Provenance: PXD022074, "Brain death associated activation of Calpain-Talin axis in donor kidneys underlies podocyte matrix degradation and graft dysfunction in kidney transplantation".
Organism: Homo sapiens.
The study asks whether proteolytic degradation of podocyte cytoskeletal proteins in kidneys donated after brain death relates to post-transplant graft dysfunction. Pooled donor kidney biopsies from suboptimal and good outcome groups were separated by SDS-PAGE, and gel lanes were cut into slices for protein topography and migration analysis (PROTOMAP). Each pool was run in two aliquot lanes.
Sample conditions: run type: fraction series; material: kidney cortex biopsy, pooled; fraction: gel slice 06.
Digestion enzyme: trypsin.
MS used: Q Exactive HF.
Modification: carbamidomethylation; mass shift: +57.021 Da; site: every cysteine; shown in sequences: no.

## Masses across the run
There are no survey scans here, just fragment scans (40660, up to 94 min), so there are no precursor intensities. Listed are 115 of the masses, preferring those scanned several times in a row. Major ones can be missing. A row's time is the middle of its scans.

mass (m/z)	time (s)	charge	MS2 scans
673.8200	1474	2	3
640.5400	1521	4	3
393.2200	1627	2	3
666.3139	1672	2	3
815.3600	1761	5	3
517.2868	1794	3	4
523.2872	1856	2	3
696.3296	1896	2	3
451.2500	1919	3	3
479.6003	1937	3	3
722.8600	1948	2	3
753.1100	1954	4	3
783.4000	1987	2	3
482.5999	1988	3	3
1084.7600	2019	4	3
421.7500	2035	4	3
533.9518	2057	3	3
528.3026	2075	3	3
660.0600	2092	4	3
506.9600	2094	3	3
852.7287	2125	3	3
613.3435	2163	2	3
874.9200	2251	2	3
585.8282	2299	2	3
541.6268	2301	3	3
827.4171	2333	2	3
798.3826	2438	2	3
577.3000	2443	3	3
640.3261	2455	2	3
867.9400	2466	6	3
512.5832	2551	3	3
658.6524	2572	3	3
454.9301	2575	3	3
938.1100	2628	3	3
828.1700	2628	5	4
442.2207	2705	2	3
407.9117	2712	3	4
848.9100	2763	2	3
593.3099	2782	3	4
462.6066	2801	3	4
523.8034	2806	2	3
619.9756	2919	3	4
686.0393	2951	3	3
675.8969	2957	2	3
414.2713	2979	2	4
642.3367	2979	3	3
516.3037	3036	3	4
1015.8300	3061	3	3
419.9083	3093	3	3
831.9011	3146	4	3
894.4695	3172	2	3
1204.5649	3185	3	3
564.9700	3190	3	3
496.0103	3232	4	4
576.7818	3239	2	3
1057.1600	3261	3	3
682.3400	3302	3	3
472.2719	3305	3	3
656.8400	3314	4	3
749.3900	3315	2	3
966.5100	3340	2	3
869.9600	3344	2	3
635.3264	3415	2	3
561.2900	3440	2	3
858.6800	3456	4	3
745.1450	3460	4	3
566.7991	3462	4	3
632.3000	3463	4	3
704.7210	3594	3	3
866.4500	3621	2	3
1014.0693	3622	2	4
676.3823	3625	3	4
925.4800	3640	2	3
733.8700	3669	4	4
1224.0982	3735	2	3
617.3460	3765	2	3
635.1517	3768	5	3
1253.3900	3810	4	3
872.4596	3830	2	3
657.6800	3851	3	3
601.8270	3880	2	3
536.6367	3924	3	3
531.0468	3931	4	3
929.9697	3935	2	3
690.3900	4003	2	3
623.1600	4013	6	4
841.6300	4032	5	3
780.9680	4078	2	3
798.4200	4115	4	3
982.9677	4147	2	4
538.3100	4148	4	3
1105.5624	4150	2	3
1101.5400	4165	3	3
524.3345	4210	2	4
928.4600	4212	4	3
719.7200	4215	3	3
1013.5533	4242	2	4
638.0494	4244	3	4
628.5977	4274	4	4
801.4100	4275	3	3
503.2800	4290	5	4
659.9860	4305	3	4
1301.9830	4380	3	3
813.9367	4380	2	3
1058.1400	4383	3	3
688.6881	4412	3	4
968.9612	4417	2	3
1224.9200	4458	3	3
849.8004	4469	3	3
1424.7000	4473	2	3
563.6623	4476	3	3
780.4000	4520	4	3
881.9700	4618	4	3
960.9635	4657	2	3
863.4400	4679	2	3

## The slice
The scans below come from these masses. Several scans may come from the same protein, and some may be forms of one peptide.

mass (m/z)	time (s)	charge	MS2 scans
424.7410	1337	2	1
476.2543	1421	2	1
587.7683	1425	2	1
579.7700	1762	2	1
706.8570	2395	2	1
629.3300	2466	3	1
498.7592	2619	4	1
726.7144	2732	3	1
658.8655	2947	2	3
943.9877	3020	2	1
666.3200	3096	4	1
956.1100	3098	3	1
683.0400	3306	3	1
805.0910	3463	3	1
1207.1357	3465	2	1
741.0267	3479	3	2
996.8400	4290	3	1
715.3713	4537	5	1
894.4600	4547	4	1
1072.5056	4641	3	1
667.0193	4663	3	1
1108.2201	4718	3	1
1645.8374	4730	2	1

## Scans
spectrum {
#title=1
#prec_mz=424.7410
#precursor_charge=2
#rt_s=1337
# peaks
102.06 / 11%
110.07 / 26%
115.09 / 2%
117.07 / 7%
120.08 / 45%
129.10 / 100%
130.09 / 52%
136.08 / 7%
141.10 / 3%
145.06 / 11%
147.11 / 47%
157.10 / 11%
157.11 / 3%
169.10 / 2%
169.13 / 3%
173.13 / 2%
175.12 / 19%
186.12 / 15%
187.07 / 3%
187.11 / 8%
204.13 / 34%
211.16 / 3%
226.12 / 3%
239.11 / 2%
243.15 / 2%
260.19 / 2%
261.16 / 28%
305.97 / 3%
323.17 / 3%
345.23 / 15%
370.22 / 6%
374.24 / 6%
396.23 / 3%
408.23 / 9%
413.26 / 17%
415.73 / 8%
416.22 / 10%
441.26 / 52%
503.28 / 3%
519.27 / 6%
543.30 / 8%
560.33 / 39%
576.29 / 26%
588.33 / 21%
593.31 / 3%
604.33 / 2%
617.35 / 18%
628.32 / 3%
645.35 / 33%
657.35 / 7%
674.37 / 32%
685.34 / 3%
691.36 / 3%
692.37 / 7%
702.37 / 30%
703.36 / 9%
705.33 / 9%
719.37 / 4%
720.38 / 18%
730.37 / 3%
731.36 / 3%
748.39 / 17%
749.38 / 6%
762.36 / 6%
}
Suggested sequence: RVGGAFGGK - 99%
From: Aldehyde oxidase (AOX1, Q06278)
Ion assignments:
mz,ion
147.11,y1
204.13,y2
261.16,y3
408.23,y4
593.31,y7
692.37,y8
370.22,b4
441.26,b5
588.33,b6
645.35,b7
323.17,b7^2+
702.37,b8
129.10,y1-18
130.09,y1-17
186.12,y2-18
187.11,y2-17
243.15,y3-18
628.32,b7-17
685.34,b8-17
413.26,a5
560.33,a6
617.35,a7
674.37,a8
415.73,precursor-18^2+
416.22,precursor-17^2+
157.10,int(VG)
120.08,Imm-F

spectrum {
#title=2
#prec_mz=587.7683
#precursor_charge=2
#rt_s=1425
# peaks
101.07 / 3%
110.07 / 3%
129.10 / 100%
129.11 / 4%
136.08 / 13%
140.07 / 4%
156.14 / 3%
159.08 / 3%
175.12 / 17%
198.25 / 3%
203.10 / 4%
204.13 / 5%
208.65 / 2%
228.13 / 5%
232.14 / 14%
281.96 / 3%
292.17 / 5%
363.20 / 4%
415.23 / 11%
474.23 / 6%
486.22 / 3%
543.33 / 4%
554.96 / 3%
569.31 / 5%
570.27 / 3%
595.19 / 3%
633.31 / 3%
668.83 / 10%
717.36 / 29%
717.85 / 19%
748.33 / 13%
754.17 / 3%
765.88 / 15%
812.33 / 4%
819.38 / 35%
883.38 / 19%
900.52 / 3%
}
Suggested sequence: YKAGFM(+15.99)NDGR - 90%
From: Aldehyde oxidase (AOX1, Q06278)
Ion assignments:
mz,ion
175.12,y1
232.14,y2
812.33,y7
883.38,y8
292.17,b2
363.20,b3
748.33,y7-64
819.38,y8-64
129.11,Imm-R
136.08,Imm-Y

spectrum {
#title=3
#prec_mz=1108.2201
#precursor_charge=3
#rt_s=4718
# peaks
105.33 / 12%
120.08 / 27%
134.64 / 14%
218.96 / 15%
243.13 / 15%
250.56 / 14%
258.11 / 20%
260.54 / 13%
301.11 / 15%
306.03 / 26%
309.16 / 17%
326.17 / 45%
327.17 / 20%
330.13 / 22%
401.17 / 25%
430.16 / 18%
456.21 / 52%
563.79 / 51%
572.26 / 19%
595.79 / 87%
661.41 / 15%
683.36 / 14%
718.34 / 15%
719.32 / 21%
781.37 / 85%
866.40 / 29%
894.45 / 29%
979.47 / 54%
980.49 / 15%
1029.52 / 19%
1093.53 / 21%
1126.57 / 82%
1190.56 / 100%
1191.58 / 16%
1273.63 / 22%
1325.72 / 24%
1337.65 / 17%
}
Suggested sequence: LFAEEEFLPLDPTQELIFPPELM(+15.99)IM(+15.99)AEK - 60%
From: Aldehyde oxidase (AOX1, Q06278), if the peptide is right
Ion assignments:
mz,ion
1093.53,y9
1190.56,y10
595.79,y10^2+
1337.65,y11
719.32,b6
866.40,b7
979.47,b8
1029.52,y9-64
563.79,y10-64^2+
309.16,int(PTQ-18)
326.17,int(PLD)
327.17,int(PTQ)
330.13,int(AEE)
456.21,int(PTQE)
120.08,Imm-F

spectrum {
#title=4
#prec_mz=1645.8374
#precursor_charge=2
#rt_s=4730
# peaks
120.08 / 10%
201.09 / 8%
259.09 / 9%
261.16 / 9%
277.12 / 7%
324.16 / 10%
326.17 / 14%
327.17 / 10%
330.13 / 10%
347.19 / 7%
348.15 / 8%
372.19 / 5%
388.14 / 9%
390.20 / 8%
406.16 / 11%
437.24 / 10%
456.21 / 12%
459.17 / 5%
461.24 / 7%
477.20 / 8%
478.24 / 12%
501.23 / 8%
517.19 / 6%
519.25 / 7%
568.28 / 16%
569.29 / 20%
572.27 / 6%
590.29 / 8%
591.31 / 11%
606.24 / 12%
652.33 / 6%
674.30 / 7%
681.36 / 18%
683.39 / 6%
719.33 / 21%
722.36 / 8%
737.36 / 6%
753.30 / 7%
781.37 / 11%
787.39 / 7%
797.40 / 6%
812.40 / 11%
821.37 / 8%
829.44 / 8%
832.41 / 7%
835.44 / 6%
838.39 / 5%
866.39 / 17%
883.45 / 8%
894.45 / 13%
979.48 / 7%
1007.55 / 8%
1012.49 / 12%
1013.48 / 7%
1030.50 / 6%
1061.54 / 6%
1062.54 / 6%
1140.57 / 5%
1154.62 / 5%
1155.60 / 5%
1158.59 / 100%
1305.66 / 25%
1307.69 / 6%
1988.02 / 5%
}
Suggested sequence: LFAEEEFLPLDPTQELIFPPELMIMAEK - 98%
From: Aldehyde oxidase (AOX1, Q06278)
Ion assignments:
mz,ion
347.19,y3
478.24,y4
591.31,y5
722.36,y6
835.44,y7
1061.54,y9
1158.59,y10
1305.66,y11
261.16,b2
461.24,b4
590.29,b5
719.33,b6
866.39,b7
979.48,b8
1140.57,y10-18
572.27,b5-18
838.39,a7
324.16,int(PPE)
326.17,int(PLD)
327.17,int(PTQ)
330.13,int(AEE)
348.15,int(FAE)
372.19,int(EFL-18)
390.20,int(EFL)
406.16,int(EEF)
437.24,int(PPEL)
456.21,int(PTQE)
459.17,int(AEEE)
477.20,int(FAEE)
568.28,int(PPELM)
569.29,int(PTQEL)
652.33,int(PLDPTQ)
681.36,int(PPELMI)
120.08,Imm-F
1062.54,y9 13C

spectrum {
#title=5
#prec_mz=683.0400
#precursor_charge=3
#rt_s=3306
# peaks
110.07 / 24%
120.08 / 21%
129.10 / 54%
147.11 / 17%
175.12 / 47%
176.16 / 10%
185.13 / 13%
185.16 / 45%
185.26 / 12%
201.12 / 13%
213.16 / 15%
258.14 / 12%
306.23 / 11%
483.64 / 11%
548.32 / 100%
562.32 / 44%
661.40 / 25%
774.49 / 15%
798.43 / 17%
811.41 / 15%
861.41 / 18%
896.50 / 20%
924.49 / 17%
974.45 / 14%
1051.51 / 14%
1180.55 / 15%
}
Suggested sequence: VIEKNVDPETM(+15.99)LLPYLR selected as M+1 - 85% or VIEKNVDP(+15.99)ETMLLPYLR selected as M+1 - 5%
From: Aldehyde oxidase (AOX1, Q06278)
Ion assignments (best match):
mz,ion
175.12,y1
548.32,y4
661.40,y5
774.49,y6
213.16,b2
798.43,b7
185.16,a2
258.14,int(EK)

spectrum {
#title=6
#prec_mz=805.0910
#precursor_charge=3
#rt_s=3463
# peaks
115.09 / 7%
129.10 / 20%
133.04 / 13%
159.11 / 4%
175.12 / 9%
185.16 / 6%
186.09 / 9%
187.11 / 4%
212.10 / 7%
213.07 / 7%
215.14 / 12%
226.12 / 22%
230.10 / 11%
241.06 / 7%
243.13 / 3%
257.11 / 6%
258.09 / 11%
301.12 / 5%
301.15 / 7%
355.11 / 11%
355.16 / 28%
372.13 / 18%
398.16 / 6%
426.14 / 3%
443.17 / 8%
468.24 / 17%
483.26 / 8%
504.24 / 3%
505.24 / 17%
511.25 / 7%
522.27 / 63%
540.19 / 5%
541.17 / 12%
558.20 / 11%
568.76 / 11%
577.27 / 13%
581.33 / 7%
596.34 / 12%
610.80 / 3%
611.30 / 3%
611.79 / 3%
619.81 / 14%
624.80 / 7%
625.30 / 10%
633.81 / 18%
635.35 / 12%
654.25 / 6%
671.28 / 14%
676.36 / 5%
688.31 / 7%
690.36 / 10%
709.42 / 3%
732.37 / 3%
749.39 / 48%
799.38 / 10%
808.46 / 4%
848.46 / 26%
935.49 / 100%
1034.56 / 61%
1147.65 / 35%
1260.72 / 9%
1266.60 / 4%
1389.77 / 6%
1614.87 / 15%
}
Suggested sequence: CPNADLKPQEILVSVNIPYSR - 99%
From: Aldehyde oxidase (AOX1, Q06278)
Ion assignments:
mz,ion
175.12,y1
522.27,y4
635.35,y5
749.39,y6
848.46,y7
935.49,y8
468.24,y8^2+
1034.56,y9
1147.65,y10
1260.72,y11
1389.77,y12
1614.87,y14
258.09,b2
372.13,b3
443.17,b4
558.20,b5
671.28,b6
799.38,b7
577.27,b10^2+
1266.60,b11
633.81,b11^2+
690.36,b12^2+
505.24,y4-17
732.37,y6-17
355.11,b3-17
426.14,b4-17
540.19,b5-18
541.17,b5-17
654.25,b6-17
504.24,b9-17^2+
568.76,b10-17^2+
624.80,b11-18^2+
625.30,b11-17^2+
133.04,a1
230.10,a2
159.11,int(VS-28)
186.09,int(NA)
187.11,int(VS)
212.10,int(PN)
215.14,int(EI-28)
226.12,int(PQ)
243.13,int(EI)
301.12,int(NAD)
301.15,int(SVN)
355.16,int(PQE)
398.16,int(PNAD)
483.26,int(KPQE)
511.25,int(PNADL)
581.33,int(PQEIL)

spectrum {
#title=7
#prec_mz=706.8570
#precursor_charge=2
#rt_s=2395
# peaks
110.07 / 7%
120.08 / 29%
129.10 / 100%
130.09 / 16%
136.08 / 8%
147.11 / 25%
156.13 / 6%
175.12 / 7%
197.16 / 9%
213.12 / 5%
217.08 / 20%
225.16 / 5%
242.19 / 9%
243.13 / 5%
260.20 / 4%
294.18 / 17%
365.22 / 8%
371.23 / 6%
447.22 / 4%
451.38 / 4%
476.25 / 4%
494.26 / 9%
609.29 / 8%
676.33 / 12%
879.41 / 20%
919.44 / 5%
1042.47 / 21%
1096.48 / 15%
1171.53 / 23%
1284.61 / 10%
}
Suggested sequence: KLEYGNVDEAFK - 99%
From: Aldehyde oxidase (AOX1, Q06278)
Ion assignments:
mz,ion
147.11,y1
294.18,y2
365.22,y3
494.26,y4
609.29,y5
879.41,y8
1042.47,y9
1171.53,y10
1284.61,y11
242.19,b2
371.23,b3
919.44,b8
129.10,y1-18
130.09,y1-17
476.25,y4-18
225.16,b2-17
243.13,int(LE)
120.08,Imm-F
136.08,Imm-Y

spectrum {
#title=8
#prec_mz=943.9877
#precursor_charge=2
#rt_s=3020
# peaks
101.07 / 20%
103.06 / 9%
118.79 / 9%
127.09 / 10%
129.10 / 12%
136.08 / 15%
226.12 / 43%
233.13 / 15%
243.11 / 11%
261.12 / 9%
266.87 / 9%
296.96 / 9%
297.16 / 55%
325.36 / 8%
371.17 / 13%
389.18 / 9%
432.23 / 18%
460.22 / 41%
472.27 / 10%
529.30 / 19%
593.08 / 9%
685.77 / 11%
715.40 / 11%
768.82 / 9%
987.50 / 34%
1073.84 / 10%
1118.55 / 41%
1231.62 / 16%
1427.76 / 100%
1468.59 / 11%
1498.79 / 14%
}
Suggested sequence: YPQAPVIMGNTSVGPEVK - 99%
From: Aldehyde oxidase (AOX1, Q06278)
Ion assignments:
mz,ion
472.27,y4
529.30,y5
715.40,y7
987.50,y10
1118.55,y11
1231.62,y12
1427.76,y14
1498.79,y15
261.12,b2
389.18,b3
460.22,b4
129.10,y1-18
243.11,b2-18
371.17,b3-18
233.13,a2
432.23,a4
226.12,int(PQ)
297.16,int(PQA)
101.07,Imm-Q
136.08,Imm-Y

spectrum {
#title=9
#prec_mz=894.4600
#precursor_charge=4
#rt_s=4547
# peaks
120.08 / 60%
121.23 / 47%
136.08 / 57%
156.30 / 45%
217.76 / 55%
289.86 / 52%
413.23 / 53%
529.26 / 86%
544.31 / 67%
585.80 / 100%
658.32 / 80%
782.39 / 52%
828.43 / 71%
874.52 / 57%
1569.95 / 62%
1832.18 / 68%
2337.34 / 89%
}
Suggested sequence: IRHHPANACLIPICSLYGAAVTTVEGIGSTHTR selected as M+2 - 60%
From: Aldehyde oxidase (AOX1, Q06278), if the peptide is right
Ion assignments:
mz,ion
658.32,y6
828.43,y8
544.31,b4
529.26,b9^2+
585.80,b10^2+
136.08,Imm-Y

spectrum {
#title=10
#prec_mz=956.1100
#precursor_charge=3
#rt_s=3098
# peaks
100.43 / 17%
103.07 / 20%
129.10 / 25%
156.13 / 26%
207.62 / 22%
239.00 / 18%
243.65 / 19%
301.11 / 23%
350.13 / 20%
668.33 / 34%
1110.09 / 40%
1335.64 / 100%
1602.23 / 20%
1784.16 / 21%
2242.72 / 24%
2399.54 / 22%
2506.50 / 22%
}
Suggested sequence: ENGVCCLDQGINGLPEFEEGSKTSPK selected as M+1 - 40% or ENGVCCLDQGIN(+0.98)GLPEFEEGSKTSPK - 15%
From: Aldehyde oxidase (AOX1, Q06278), if the peptide is right
Ion assignments (best match):
mz,ion
1335.64,y12
668.33,y12^2+
301.11,b3
129.10,y1-18

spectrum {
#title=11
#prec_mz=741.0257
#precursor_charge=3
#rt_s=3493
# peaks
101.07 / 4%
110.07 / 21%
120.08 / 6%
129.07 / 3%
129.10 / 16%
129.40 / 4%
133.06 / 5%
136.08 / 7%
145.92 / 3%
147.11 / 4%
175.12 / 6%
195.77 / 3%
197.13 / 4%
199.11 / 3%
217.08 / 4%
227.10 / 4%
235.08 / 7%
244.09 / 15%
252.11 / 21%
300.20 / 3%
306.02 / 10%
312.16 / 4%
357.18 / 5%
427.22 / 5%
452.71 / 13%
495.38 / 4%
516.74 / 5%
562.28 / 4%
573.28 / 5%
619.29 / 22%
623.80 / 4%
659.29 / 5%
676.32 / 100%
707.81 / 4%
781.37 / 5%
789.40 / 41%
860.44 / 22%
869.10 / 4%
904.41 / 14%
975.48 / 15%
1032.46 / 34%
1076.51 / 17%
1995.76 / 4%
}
Suggested sequence: NHPEPTLDQLTDALGGNLCR - 99%
From: Aldehyde oxidase (AOX1, Q06278)
Ion assignments:
mz,ion
175.12,y1
562.28,y4
619.29,y5
860.44,y8
975.48,y9
1076.51,y10
252.11,b2
676.32,b6
789.40,b7
904.41,b8
452.71,b8^2+
1032.46,b9
516.74,b9^2+
573.28,b10^2+
623.80,b11^2+
659.29,y6-17
235.08,b2-17
199.11,int(PT)
217.08,int(TD)
244.09,int(DQ)
357.18,int(LDQ)
427.22,int(PTLD)
101.07,Imm-Q
110.07,Imm-H

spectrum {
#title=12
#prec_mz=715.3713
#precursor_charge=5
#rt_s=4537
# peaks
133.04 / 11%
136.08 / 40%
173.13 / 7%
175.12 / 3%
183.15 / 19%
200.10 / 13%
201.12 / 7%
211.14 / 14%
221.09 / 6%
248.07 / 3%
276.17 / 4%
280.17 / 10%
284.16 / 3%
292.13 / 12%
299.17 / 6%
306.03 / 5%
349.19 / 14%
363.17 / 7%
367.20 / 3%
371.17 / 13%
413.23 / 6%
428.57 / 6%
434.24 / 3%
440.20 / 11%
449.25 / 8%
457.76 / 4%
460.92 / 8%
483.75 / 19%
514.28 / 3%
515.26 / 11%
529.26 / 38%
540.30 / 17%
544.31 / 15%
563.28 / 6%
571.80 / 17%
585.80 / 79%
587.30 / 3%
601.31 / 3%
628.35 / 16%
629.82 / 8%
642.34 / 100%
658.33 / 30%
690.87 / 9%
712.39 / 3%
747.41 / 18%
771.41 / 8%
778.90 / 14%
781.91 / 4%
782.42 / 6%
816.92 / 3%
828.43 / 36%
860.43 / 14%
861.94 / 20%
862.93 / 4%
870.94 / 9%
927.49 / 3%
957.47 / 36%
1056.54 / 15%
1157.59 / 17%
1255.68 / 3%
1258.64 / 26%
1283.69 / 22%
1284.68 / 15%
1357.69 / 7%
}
Suggested sequence: IRHHPANACLIPICSLYGAAVTTVEGIGSTHTR - 99%
From: Aldehyde oxidase (AOX1, Q06278)
Ion assignments:
mz,ion
175.12,y1
276.17,y2
413.23,y3
514.28,y4
601.31,y5
658.33,y6
771.41,y7
828.43,y8
957.47,y9
1056.54,y10
1157.59,y11
1258.64,y12
629.82,y12^2+
1357.69,y13
778.90,y16^2+
860.43,y17^2+
544.31,b4
712.39,b6
449.25,b8^2+
529.26,b9^2+
585.80,b10^2+
1283.69,b11
642.34,b11^2+
428.57,b11^3+
690.87,b12^2+
460.92,b12^3+
747.41,b13^2+
870.94,b15^2+
927.49,b16^2+
861.94,b15-18^2+
1255.68,a11
173.13,int(SL-28)
183.15,int(IP-28)
200.10,int(GAA)
201.12,int(SL)
211.14,int(IP)
221.09,int(YG)
248.07,int(CS)
292.13,int(YGA)
299.17,int(GAAV)
363.17,int(YGAA)
371.17,int(PIC)
133.04,Imm-C(cam)
136.08,Imm-Y

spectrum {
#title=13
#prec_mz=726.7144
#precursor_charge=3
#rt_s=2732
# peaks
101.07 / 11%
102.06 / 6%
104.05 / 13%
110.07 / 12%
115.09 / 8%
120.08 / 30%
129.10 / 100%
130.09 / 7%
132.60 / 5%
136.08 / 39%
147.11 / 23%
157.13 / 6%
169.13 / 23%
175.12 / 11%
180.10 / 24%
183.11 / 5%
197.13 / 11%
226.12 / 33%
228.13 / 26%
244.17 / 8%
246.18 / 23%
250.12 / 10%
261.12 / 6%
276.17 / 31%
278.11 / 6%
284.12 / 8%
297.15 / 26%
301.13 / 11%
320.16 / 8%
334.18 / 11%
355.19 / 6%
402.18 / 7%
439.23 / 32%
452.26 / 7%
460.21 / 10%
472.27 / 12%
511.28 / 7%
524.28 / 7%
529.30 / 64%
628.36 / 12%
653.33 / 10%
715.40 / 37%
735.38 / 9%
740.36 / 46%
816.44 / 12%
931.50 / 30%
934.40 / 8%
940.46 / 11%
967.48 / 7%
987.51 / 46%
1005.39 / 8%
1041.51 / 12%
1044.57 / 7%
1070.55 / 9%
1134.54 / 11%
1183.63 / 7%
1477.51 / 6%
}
Relative to scan 8, the neutral mass is about 291.16 Da heavier. Recurring here: scan 8's y4, y5, y7 and y10.
Suggested sequence: FKYPQAPVIM(+15.99)GNTSVGPEVK - 99%
From: Aldehyde oxidase (AOX1, Q06278)
Ion assignments:
mz,ion
147.11,y1
246.18,y2
472.27,y4
529.30,y5
628.36,y6
715.40,y7
816.44,y8
987.51,y10
1134.54,y11
276.17,b2
439.23,b3
735.38,b6
931.50,b8
129.10,y1-18
130.09,y1-17
1070.55,y11-64
1183.63,y12-64
169.13,int(PV-28)
197.13,int(PV)
226.12,int(PQ)
261.12,int(YP)
284.12,int(GPE)
297.15,int(PQA)
460.21,int(YPQA)
101.07,Imm-Q
102.06,Imm-E
104.05,Imm-M
120.08,Imm-F
136.08,Imm-Y

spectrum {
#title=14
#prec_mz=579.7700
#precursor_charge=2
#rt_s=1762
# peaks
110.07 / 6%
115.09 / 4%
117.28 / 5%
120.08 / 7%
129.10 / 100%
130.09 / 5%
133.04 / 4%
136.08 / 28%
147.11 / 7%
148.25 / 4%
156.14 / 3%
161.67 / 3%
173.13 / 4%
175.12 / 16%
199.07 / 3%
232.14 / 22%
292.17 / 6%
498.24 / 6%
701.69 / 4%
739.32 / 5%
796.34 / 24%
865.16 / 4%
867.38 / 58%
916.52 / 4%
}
Relative to scan 2, this peptide measures about 16.00 Da lighter. Shared peaks include scan 2's b2, y1 and y2. Shifted by that mass: scan 2's y7 to 796.34, y8 to 867.38.
Suggested sequence: YKAGFMNDGR - 99%
From: Aldehyde oxidase (AOX1, Q06278)
Ion assignments:
mz,ion
175.12,y1
232.14,y2
739.32,y6
796.34,y7
867.38,y8
498.24,y9^2+
292.17,b2
120.08,Imm-F
136.08,Imm-Y

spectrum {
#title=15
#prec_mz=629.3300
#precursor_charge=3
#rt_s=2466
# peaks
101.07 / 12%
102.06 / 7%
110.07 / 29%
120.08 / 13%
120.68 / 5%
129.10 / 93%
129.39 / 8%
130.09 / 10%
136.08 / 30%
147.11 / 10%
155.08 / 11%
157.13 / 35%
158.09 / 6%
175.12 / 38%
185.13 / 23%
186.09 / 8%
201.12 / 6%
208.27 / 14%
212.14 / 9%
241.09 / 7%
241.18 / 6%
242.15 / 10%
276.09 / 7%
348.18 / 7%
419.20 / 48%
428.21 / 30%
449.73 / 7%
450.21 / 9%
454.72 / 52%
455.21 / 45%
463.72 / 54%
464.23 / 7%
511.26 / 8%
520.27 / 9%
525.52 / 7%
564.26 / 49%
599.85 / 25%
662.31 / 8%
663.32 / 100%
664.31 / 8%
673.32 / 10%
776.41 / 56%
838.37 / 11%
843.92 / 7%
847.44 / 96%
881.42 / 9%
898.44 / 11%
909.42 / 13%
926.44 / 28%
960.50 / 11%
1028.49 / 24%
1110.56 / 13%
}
Suggested sequence: QAQRQENALAIVNSGMR - 99%
From: Aldehyde oxidase (AOX1, Q06278)
Ion assignments:
mz,ion
175.12,y1
450.21,y4
564.26,y5
663.32,y6
776.41,y7
847.44,y8
428.21,b7^2+
926.44,b8
463.72,b8^2+
520.27,b9^2+
1110.56,b10
158.09,y1-17
838.37,b7-17
419.20,b7-18^2+
909.42,b8-17
454.72,b8-18^2+
455.21,b8-17^2+
511.26,b9-18^2+
101.07,a1
898.44,a8
157.13,int(AL-28)
185.13,int(AL)
186.09,int(NA)
102.06,Imm-E

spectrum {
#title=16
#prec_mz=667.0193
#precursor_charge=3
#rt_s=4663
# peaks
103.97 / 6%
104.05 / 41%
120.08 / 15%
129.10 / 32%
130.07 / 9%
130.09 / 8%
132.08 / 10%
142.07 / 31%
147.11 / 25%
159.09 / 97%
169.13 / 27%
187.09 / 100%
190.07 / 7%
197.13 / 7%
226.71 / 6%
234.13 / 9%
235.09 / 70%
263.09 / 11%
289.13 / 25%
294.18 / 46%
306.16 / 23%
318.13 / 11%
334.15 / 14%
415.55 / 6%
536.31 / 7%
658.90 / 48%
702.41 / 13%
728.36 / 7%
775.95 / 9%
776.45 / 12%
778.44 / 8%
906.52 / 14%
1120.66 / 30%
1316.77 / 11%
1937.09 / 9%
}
Suggested sequence: MMWFSPVTLKELLEFK - 99%
From: Aldehyde oxidase (AOX1, Q06278)
Ion assignments:
mz,ion
147.11,y1
294.18,y2
536.31,y4
778.44,y6
906.52,y7
1120.66,y9
1316.77,y11
658.90,y11^2+
702.41,y12^2+
775.95,y13^2+
263.09,b2
129.10,y1-18
130.09,y1-17
235.09,a2
169.13,int(PV-28)
197.13,int(PV)
306.16,int(WF-28)
318.13,int(MW)
334.15,int(WF)
104.05,Imm-M
120.08,Imm-F
159.09,Imm-W
776.45,y13^2+ 13C

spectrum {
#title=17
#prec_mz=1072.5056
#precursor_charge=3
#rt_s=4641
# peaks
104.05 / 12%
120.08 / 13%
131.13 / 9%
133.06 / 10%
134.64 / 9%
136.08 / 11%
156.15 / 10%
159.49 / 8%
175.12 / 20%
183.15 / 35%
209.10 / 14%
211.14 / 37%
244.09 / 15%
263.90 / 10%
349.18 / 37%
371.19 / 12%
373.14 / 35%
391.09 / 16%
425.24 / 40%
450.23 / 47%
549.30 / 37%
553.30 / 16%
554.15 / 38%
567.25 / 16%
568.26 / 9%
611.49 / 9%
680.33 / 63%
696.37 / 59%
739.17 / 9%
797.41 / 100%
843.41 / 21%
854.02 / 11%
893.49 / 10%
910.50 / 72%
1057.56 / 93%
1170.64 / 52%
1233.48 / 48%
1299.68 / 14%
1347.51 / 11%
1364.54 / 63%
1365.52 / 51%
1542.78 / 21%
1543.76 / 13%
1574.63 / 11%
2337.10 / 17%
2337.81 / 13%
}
Suggested sequence: HATGEAIYCDDMPLVDQELFLTFVTSSR - 99%
From: Aldehyde oxidase (AOX1, Q06278)
Ion assignments:
mz,ion
175.12,y1
349.18,y3
450.23,y4
549.30,y5
696.37,y6
797.41,y7
910.50,y8
1057.56,y9
1170.64,y10
1299.68,y11
1542.78,y13
209.10,b2
567.25,b6
680.33,b7
843.41,b8
1233.48,b11
1364.54,b12
1574.63,b14
183.15,int(PL-28)
211.14,int(PL)
244.09,int(DQ)
371.19,int(QEL)
373.14,int(DQE)
391.09,int(CDD)
425.24,int(PLVD)
553.30,int(PLVDQ)
554.15,int(YCDD)
104.05,Imm-M
120.08,Imm-F
136.08,Imm-Y

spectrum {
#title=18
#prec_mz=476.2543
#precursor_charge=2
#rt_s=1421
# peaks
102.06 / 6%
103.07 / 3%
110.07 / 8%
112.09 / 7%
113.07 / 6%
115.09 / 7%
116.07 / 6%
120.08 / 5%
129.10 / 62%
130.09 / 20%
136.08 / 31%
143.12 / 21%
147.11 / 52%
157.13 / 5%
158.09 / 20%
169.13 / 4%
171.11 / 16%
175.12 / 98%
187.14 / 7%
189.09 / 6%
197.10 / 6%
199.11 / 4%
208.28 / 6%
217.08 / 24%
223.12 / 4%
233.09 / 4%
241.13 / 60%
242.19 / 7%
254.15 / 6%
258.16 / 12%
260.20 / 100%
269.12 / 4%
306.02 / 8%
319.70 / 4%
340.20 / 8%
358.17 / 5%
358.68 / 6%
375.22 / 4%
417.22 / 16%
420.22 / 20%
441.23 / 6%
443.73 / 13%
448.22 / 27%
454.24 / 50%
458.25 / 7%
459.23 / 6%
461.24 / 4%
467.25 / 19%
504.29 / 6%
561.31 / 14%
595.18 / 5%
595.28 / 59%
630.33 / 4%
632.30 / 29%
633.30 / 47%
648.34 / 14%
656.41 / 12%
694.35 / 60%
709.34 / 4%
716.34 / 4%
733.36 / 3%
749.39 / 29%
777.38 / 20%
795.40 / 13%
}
Suggested sequence: TRVFGSER - 99%
From: Aldehyde oxidase (AOX1, Q06278)
Ion assignments:
mz,ion
175.12,y1
448.22,y4
595.28,y5
694.35,y6
258.16,b2
504.29,b4
561.31,b5
648.34,b6
777.38,b7
158.09,y1-17
417.22,y7-17^2+
241.13,b2-17
340.20,b3-17
630.33,b6-18
749.39,a7
467.25,precursor-18^2+
102.06,Imm-E
112.09,Imm-R-17
120.08,Imm-F

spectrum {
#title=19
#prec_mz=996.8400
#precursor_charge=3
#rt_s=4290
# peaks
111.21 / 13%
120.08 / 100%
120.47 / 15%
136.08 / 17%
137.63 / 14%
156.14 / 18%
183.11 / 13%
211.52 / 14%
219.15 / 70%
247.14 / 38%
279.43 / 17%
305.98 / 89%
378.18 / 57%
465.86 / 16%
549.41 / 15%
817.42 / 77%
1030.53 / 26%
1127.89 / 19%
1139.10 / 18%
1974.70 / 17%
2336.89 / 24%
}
Suggested sequence: VFFGEGDGIIRELCISYGGVGPATICAK selected as M+2 - 60%
From: Aldehyde oxidase (AOX1, Q06278), if the peptide is right
Ion assignments:
mz,ion
378.18,y3
817.42,y8
1030.53,y11
247.14,b2
219.15,a2
120.08,Imm-F
136.08,Imm-Y

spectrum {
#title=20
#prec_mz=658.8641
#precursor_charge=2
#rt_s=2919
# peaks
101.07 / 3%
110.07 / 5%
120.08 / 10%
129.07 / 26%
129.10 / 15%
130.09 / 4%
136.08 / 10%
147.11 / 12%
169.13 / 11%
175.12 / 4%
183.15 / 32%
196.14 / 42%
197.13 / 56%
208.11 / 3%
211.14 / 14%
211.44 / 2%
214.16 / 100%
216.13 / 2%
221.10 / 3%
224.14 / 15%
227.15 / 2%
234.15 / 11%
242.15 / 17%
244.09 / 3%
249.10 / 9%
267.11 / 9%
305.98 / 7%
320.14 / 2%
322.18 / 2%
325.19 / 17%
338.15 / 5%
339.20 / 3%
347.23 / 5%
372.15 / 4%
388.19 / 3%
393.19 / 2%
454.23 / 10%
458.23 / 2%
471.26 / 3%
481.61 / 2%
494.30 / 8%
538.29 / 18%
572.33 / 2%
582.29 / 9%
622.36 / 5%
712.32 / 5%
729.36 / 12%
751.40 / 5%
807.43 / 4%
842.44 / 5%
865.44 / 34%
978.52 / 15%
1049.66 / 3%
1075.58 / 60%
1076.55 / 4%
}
Suggested sequence: QIPLNEQFLSK - 99%
From: Aldehyde oxidase (AOX1, Q06278)
Ion assignments:
mz,ion
147.11,y1
234.15,y2
347.23,y3
494.30,y4
622.36,y5
751.40,y6
865.44,y7
978.52,y8
1075.58,y9
538.29,y9^2+
242.15,b2
339.20,b3
129.10,y1-18
130.09,y1-17
216.13,y2-18
224.14,b2-18
322.18,b3-17
101.07,a1
214.16,a2
183.15,int(IP-28)
211.14,int(IP)
244.09,int(NE)
325.19,int(PLN)
372.15,int(NEQ)
454.23,int(PLNE)
582.29,int(PLNEQ)
729.36,int(PLNEQF)
120.08,Imm-F

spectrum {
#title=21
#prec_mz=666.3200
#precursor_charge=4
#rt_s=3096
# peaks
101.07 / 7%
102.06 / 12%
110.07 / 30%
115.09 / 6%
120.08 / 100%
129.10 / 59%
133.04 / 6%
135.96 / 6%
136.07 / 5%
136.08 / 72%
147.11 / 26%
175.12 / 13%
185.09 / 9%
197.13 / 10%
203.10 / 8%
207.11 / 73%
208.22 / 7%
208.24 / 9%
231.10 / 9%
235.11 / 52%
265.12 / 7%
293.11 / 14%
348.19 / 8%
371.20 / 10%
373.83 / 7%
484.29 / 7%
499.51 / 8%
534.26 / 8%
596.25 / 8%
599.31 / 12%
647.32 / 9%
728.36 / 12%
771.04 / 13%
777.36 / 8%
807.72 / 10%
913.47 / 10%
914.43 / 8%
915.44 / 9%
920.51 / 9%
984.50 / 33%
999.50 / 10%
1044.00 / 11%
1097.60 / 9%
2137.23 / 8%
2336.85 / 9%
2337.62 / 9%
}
Suggested sequence: M(+15.99)DPVHYPSLADKYESALEDLHSK selected as M+1 - 75% or MDP(+15.99)VHYPSLADKYESALEDLHSK selected as M+1 - 15%
From: Aldehyde oxidase (AOX1, Q06278)
Ion assignments (best match):
mz,ion
147.11,y1
371.20,y3
484.29,y4
599.31,y5
728.36,y6
999.50,y9
596.25,b5
129.10,y1-18
102.06,Imm-E
110.07,Imm-H
136.08,Imm-Y

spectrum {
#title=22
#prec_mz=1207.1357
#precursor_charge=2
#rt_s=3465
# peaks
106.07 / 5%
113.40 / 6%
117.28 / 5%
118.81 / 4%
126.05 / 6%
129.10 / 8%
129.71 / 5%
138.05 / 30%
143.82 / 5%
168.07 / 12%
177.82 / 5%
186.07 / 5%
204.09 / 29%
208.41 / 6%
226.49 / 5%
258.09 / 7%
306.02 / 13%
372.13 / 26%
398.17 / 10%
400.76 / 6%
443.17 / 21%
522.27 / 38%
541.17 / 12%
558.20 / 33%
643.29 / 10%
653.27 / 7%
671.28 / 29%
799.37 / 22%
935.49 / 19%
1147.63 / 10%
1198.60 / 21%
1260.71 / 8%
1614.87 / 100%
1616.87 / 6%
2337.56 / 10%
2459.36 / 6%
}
The same neutral mass as scan 6, at another charge and at about the same time. Shared peaks include scan 6's b5, b6, b7, y4, y8, y10, y11 and y14.
Suggested sequence: CPNADLKPQEILVSVNIPYSR - 99%
From: Aldehyde oxidase (AOX1, Q06278)
Ion assignments:
mz,ion
522.27,y4
935.49,y8
1147.63,y10
1260.71,y11
1614.87,y14
258.09,b2
372.13,b3
443.17,b4
558.20,b5
671.28,b6
799.37,b7
541.17,b5-17
653.27,b6-18
643.29,a6
1198.60,precursor-17^2+
398.17,int(PNAD)

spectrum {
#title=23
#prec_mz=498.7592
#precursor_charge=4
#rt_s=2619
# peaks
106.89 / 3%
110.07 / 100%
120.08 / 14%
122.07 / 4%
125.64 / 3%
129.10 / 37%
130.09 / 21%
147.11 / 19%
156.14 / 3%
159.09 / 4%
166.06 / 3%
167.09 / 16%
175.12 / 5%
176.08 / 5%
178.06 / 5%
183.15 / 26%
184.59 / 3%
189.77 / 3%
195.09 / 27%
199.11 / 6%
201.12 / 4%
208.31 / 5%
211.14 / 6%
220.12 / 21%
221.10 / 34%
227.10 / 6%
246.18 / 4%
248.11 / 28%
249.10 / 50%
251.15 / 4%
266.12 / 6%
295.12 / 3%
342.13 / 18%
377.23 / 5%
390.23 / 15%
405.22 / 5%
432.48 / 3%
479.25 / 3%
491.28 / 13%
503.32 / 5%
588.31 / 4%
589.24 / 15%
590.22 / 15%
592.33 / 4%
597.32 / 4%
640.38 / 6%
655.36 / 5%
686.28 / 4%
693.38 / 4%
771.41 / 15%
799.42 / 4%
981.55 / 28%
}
Suggested sequence: QHPEDPIGHPIMHLSGVK - 99%
From: Aldehyde oxidase (AOX1, Q06278)
Ion assignments:
mz,ion
147.11,y1
246.18,y2
390.23,y4
503.32,y5
640.38,y6
771.41,y7
981.55,y9
491.28,y9^2+
588.31,y11^2+
693.38,y13^2+
266.12,b2
129.10,y1-18
130.09,y1-17
248.11,b2-18
249.10,b2-17
589.24,b5-18
590.22,b5-17
295.12,b5-18^2+
167.09,int(GH-28)
183.15,int(PI-28)
195.09,int(GH)
199.11,int(PE-28)
201.12,int(LS)
211.14,int(PI)
227.10,int(PE)
251.15,int(HL)
342.13,int(PED)
405.22,int(PIGH)
479.25,int(HPIM)
592.33,int(PIMHL)
110.07,Imm-H

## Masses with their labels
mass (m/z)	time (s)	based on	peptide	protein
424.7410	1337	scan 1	RVGGAFGGK	AOX1
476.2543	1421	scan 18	TRVFGSER	AOX1
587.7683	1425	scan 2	YKAGFM(+15.99)NDGR	AOX1
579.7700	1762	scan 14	YKAGFMNDGR	AOX1
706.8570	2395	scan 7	KLEYGNVDEAFK	AOX1
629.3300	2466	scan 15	QAQRQENALAIVNSGMR	AOX1
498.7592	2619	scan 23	QHPEDPIGHPIMHLSGVK	AOX1
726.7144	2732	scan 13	FKYPQAPVIM(+15.99)GNTSVGPEVK	AOX1
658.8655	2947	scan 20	QIPLNEQFLSK	AOX1
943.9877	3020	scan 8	YPQAPVIMGNTSVGPEVK	AOX1
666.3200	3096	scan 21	M(+15.99)DPVHYPSLADKYESALEDLHSK selected as M+1 (site uncertain)	AOX1
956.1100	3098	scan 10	ENGVCCLDQGINGLPEFEEGSKTSPK selected as M+1 (only a guess)	AOX1, if the peptide is right
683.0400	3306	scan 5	VIEKNVDPETM(+15.99)LLPYLR selected as M+1 (site uncertain)	AOX1
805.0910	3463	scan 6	CPNADLKPQEILVSVNIPYSR	AOX1
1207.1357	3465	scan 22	CPNADLKPQEILVSVNIPYSR	AOX1
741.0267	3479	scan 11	NHPEPTLDQLTDALGGNLCR	AOX1
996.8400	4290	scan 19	VFFGEGDGIIRELCISYGGVGPATICAK selected as M+2 (uncertain)	AOX1, if the peptide is right
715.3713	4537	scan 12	IRHHPANACLIPICSLYGAAVTTVEGIGSTHTR	AOX1
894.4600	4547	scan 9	IRHHPANACLIPICSLYGAAVTTVEGIGSTHTR selected as M+2 (uncertain)	AOX1, if the peptide is right
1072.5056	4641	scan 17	HATGEAIYCDDMPLVDQELFLTFVTSSR	AOX1
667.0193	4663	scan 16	MMWFSPVTLKELLEFK	AOX1
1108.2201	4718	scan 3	LFAEEEFLPLDPTQELIFPPELM(+15.99)IM(+15.99)AEK (uncertain)	AOX1, if the peptide is right
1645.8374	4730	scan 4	LFAEEEFLPLDPTQELIFPPELMIMAEK	AOX1

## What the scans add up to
- Scans 1, 2, 4, 5, 6, 7, 8, 11, 12, 13, 14, 15, 16, 17, 18, 20, 21, 22 and 23: 17 peptides of Aldehyde oxidase (AOX1, Q06278). These scans cover residues 16-32, 66-98, 131-150, 201-228, 233-276, 389-420, 430-446, 537-559, 574-619, 722-733, 802-810 and 855-864 of its 1338 residues. Scans 3, 9, 10 and 19 may belong here too.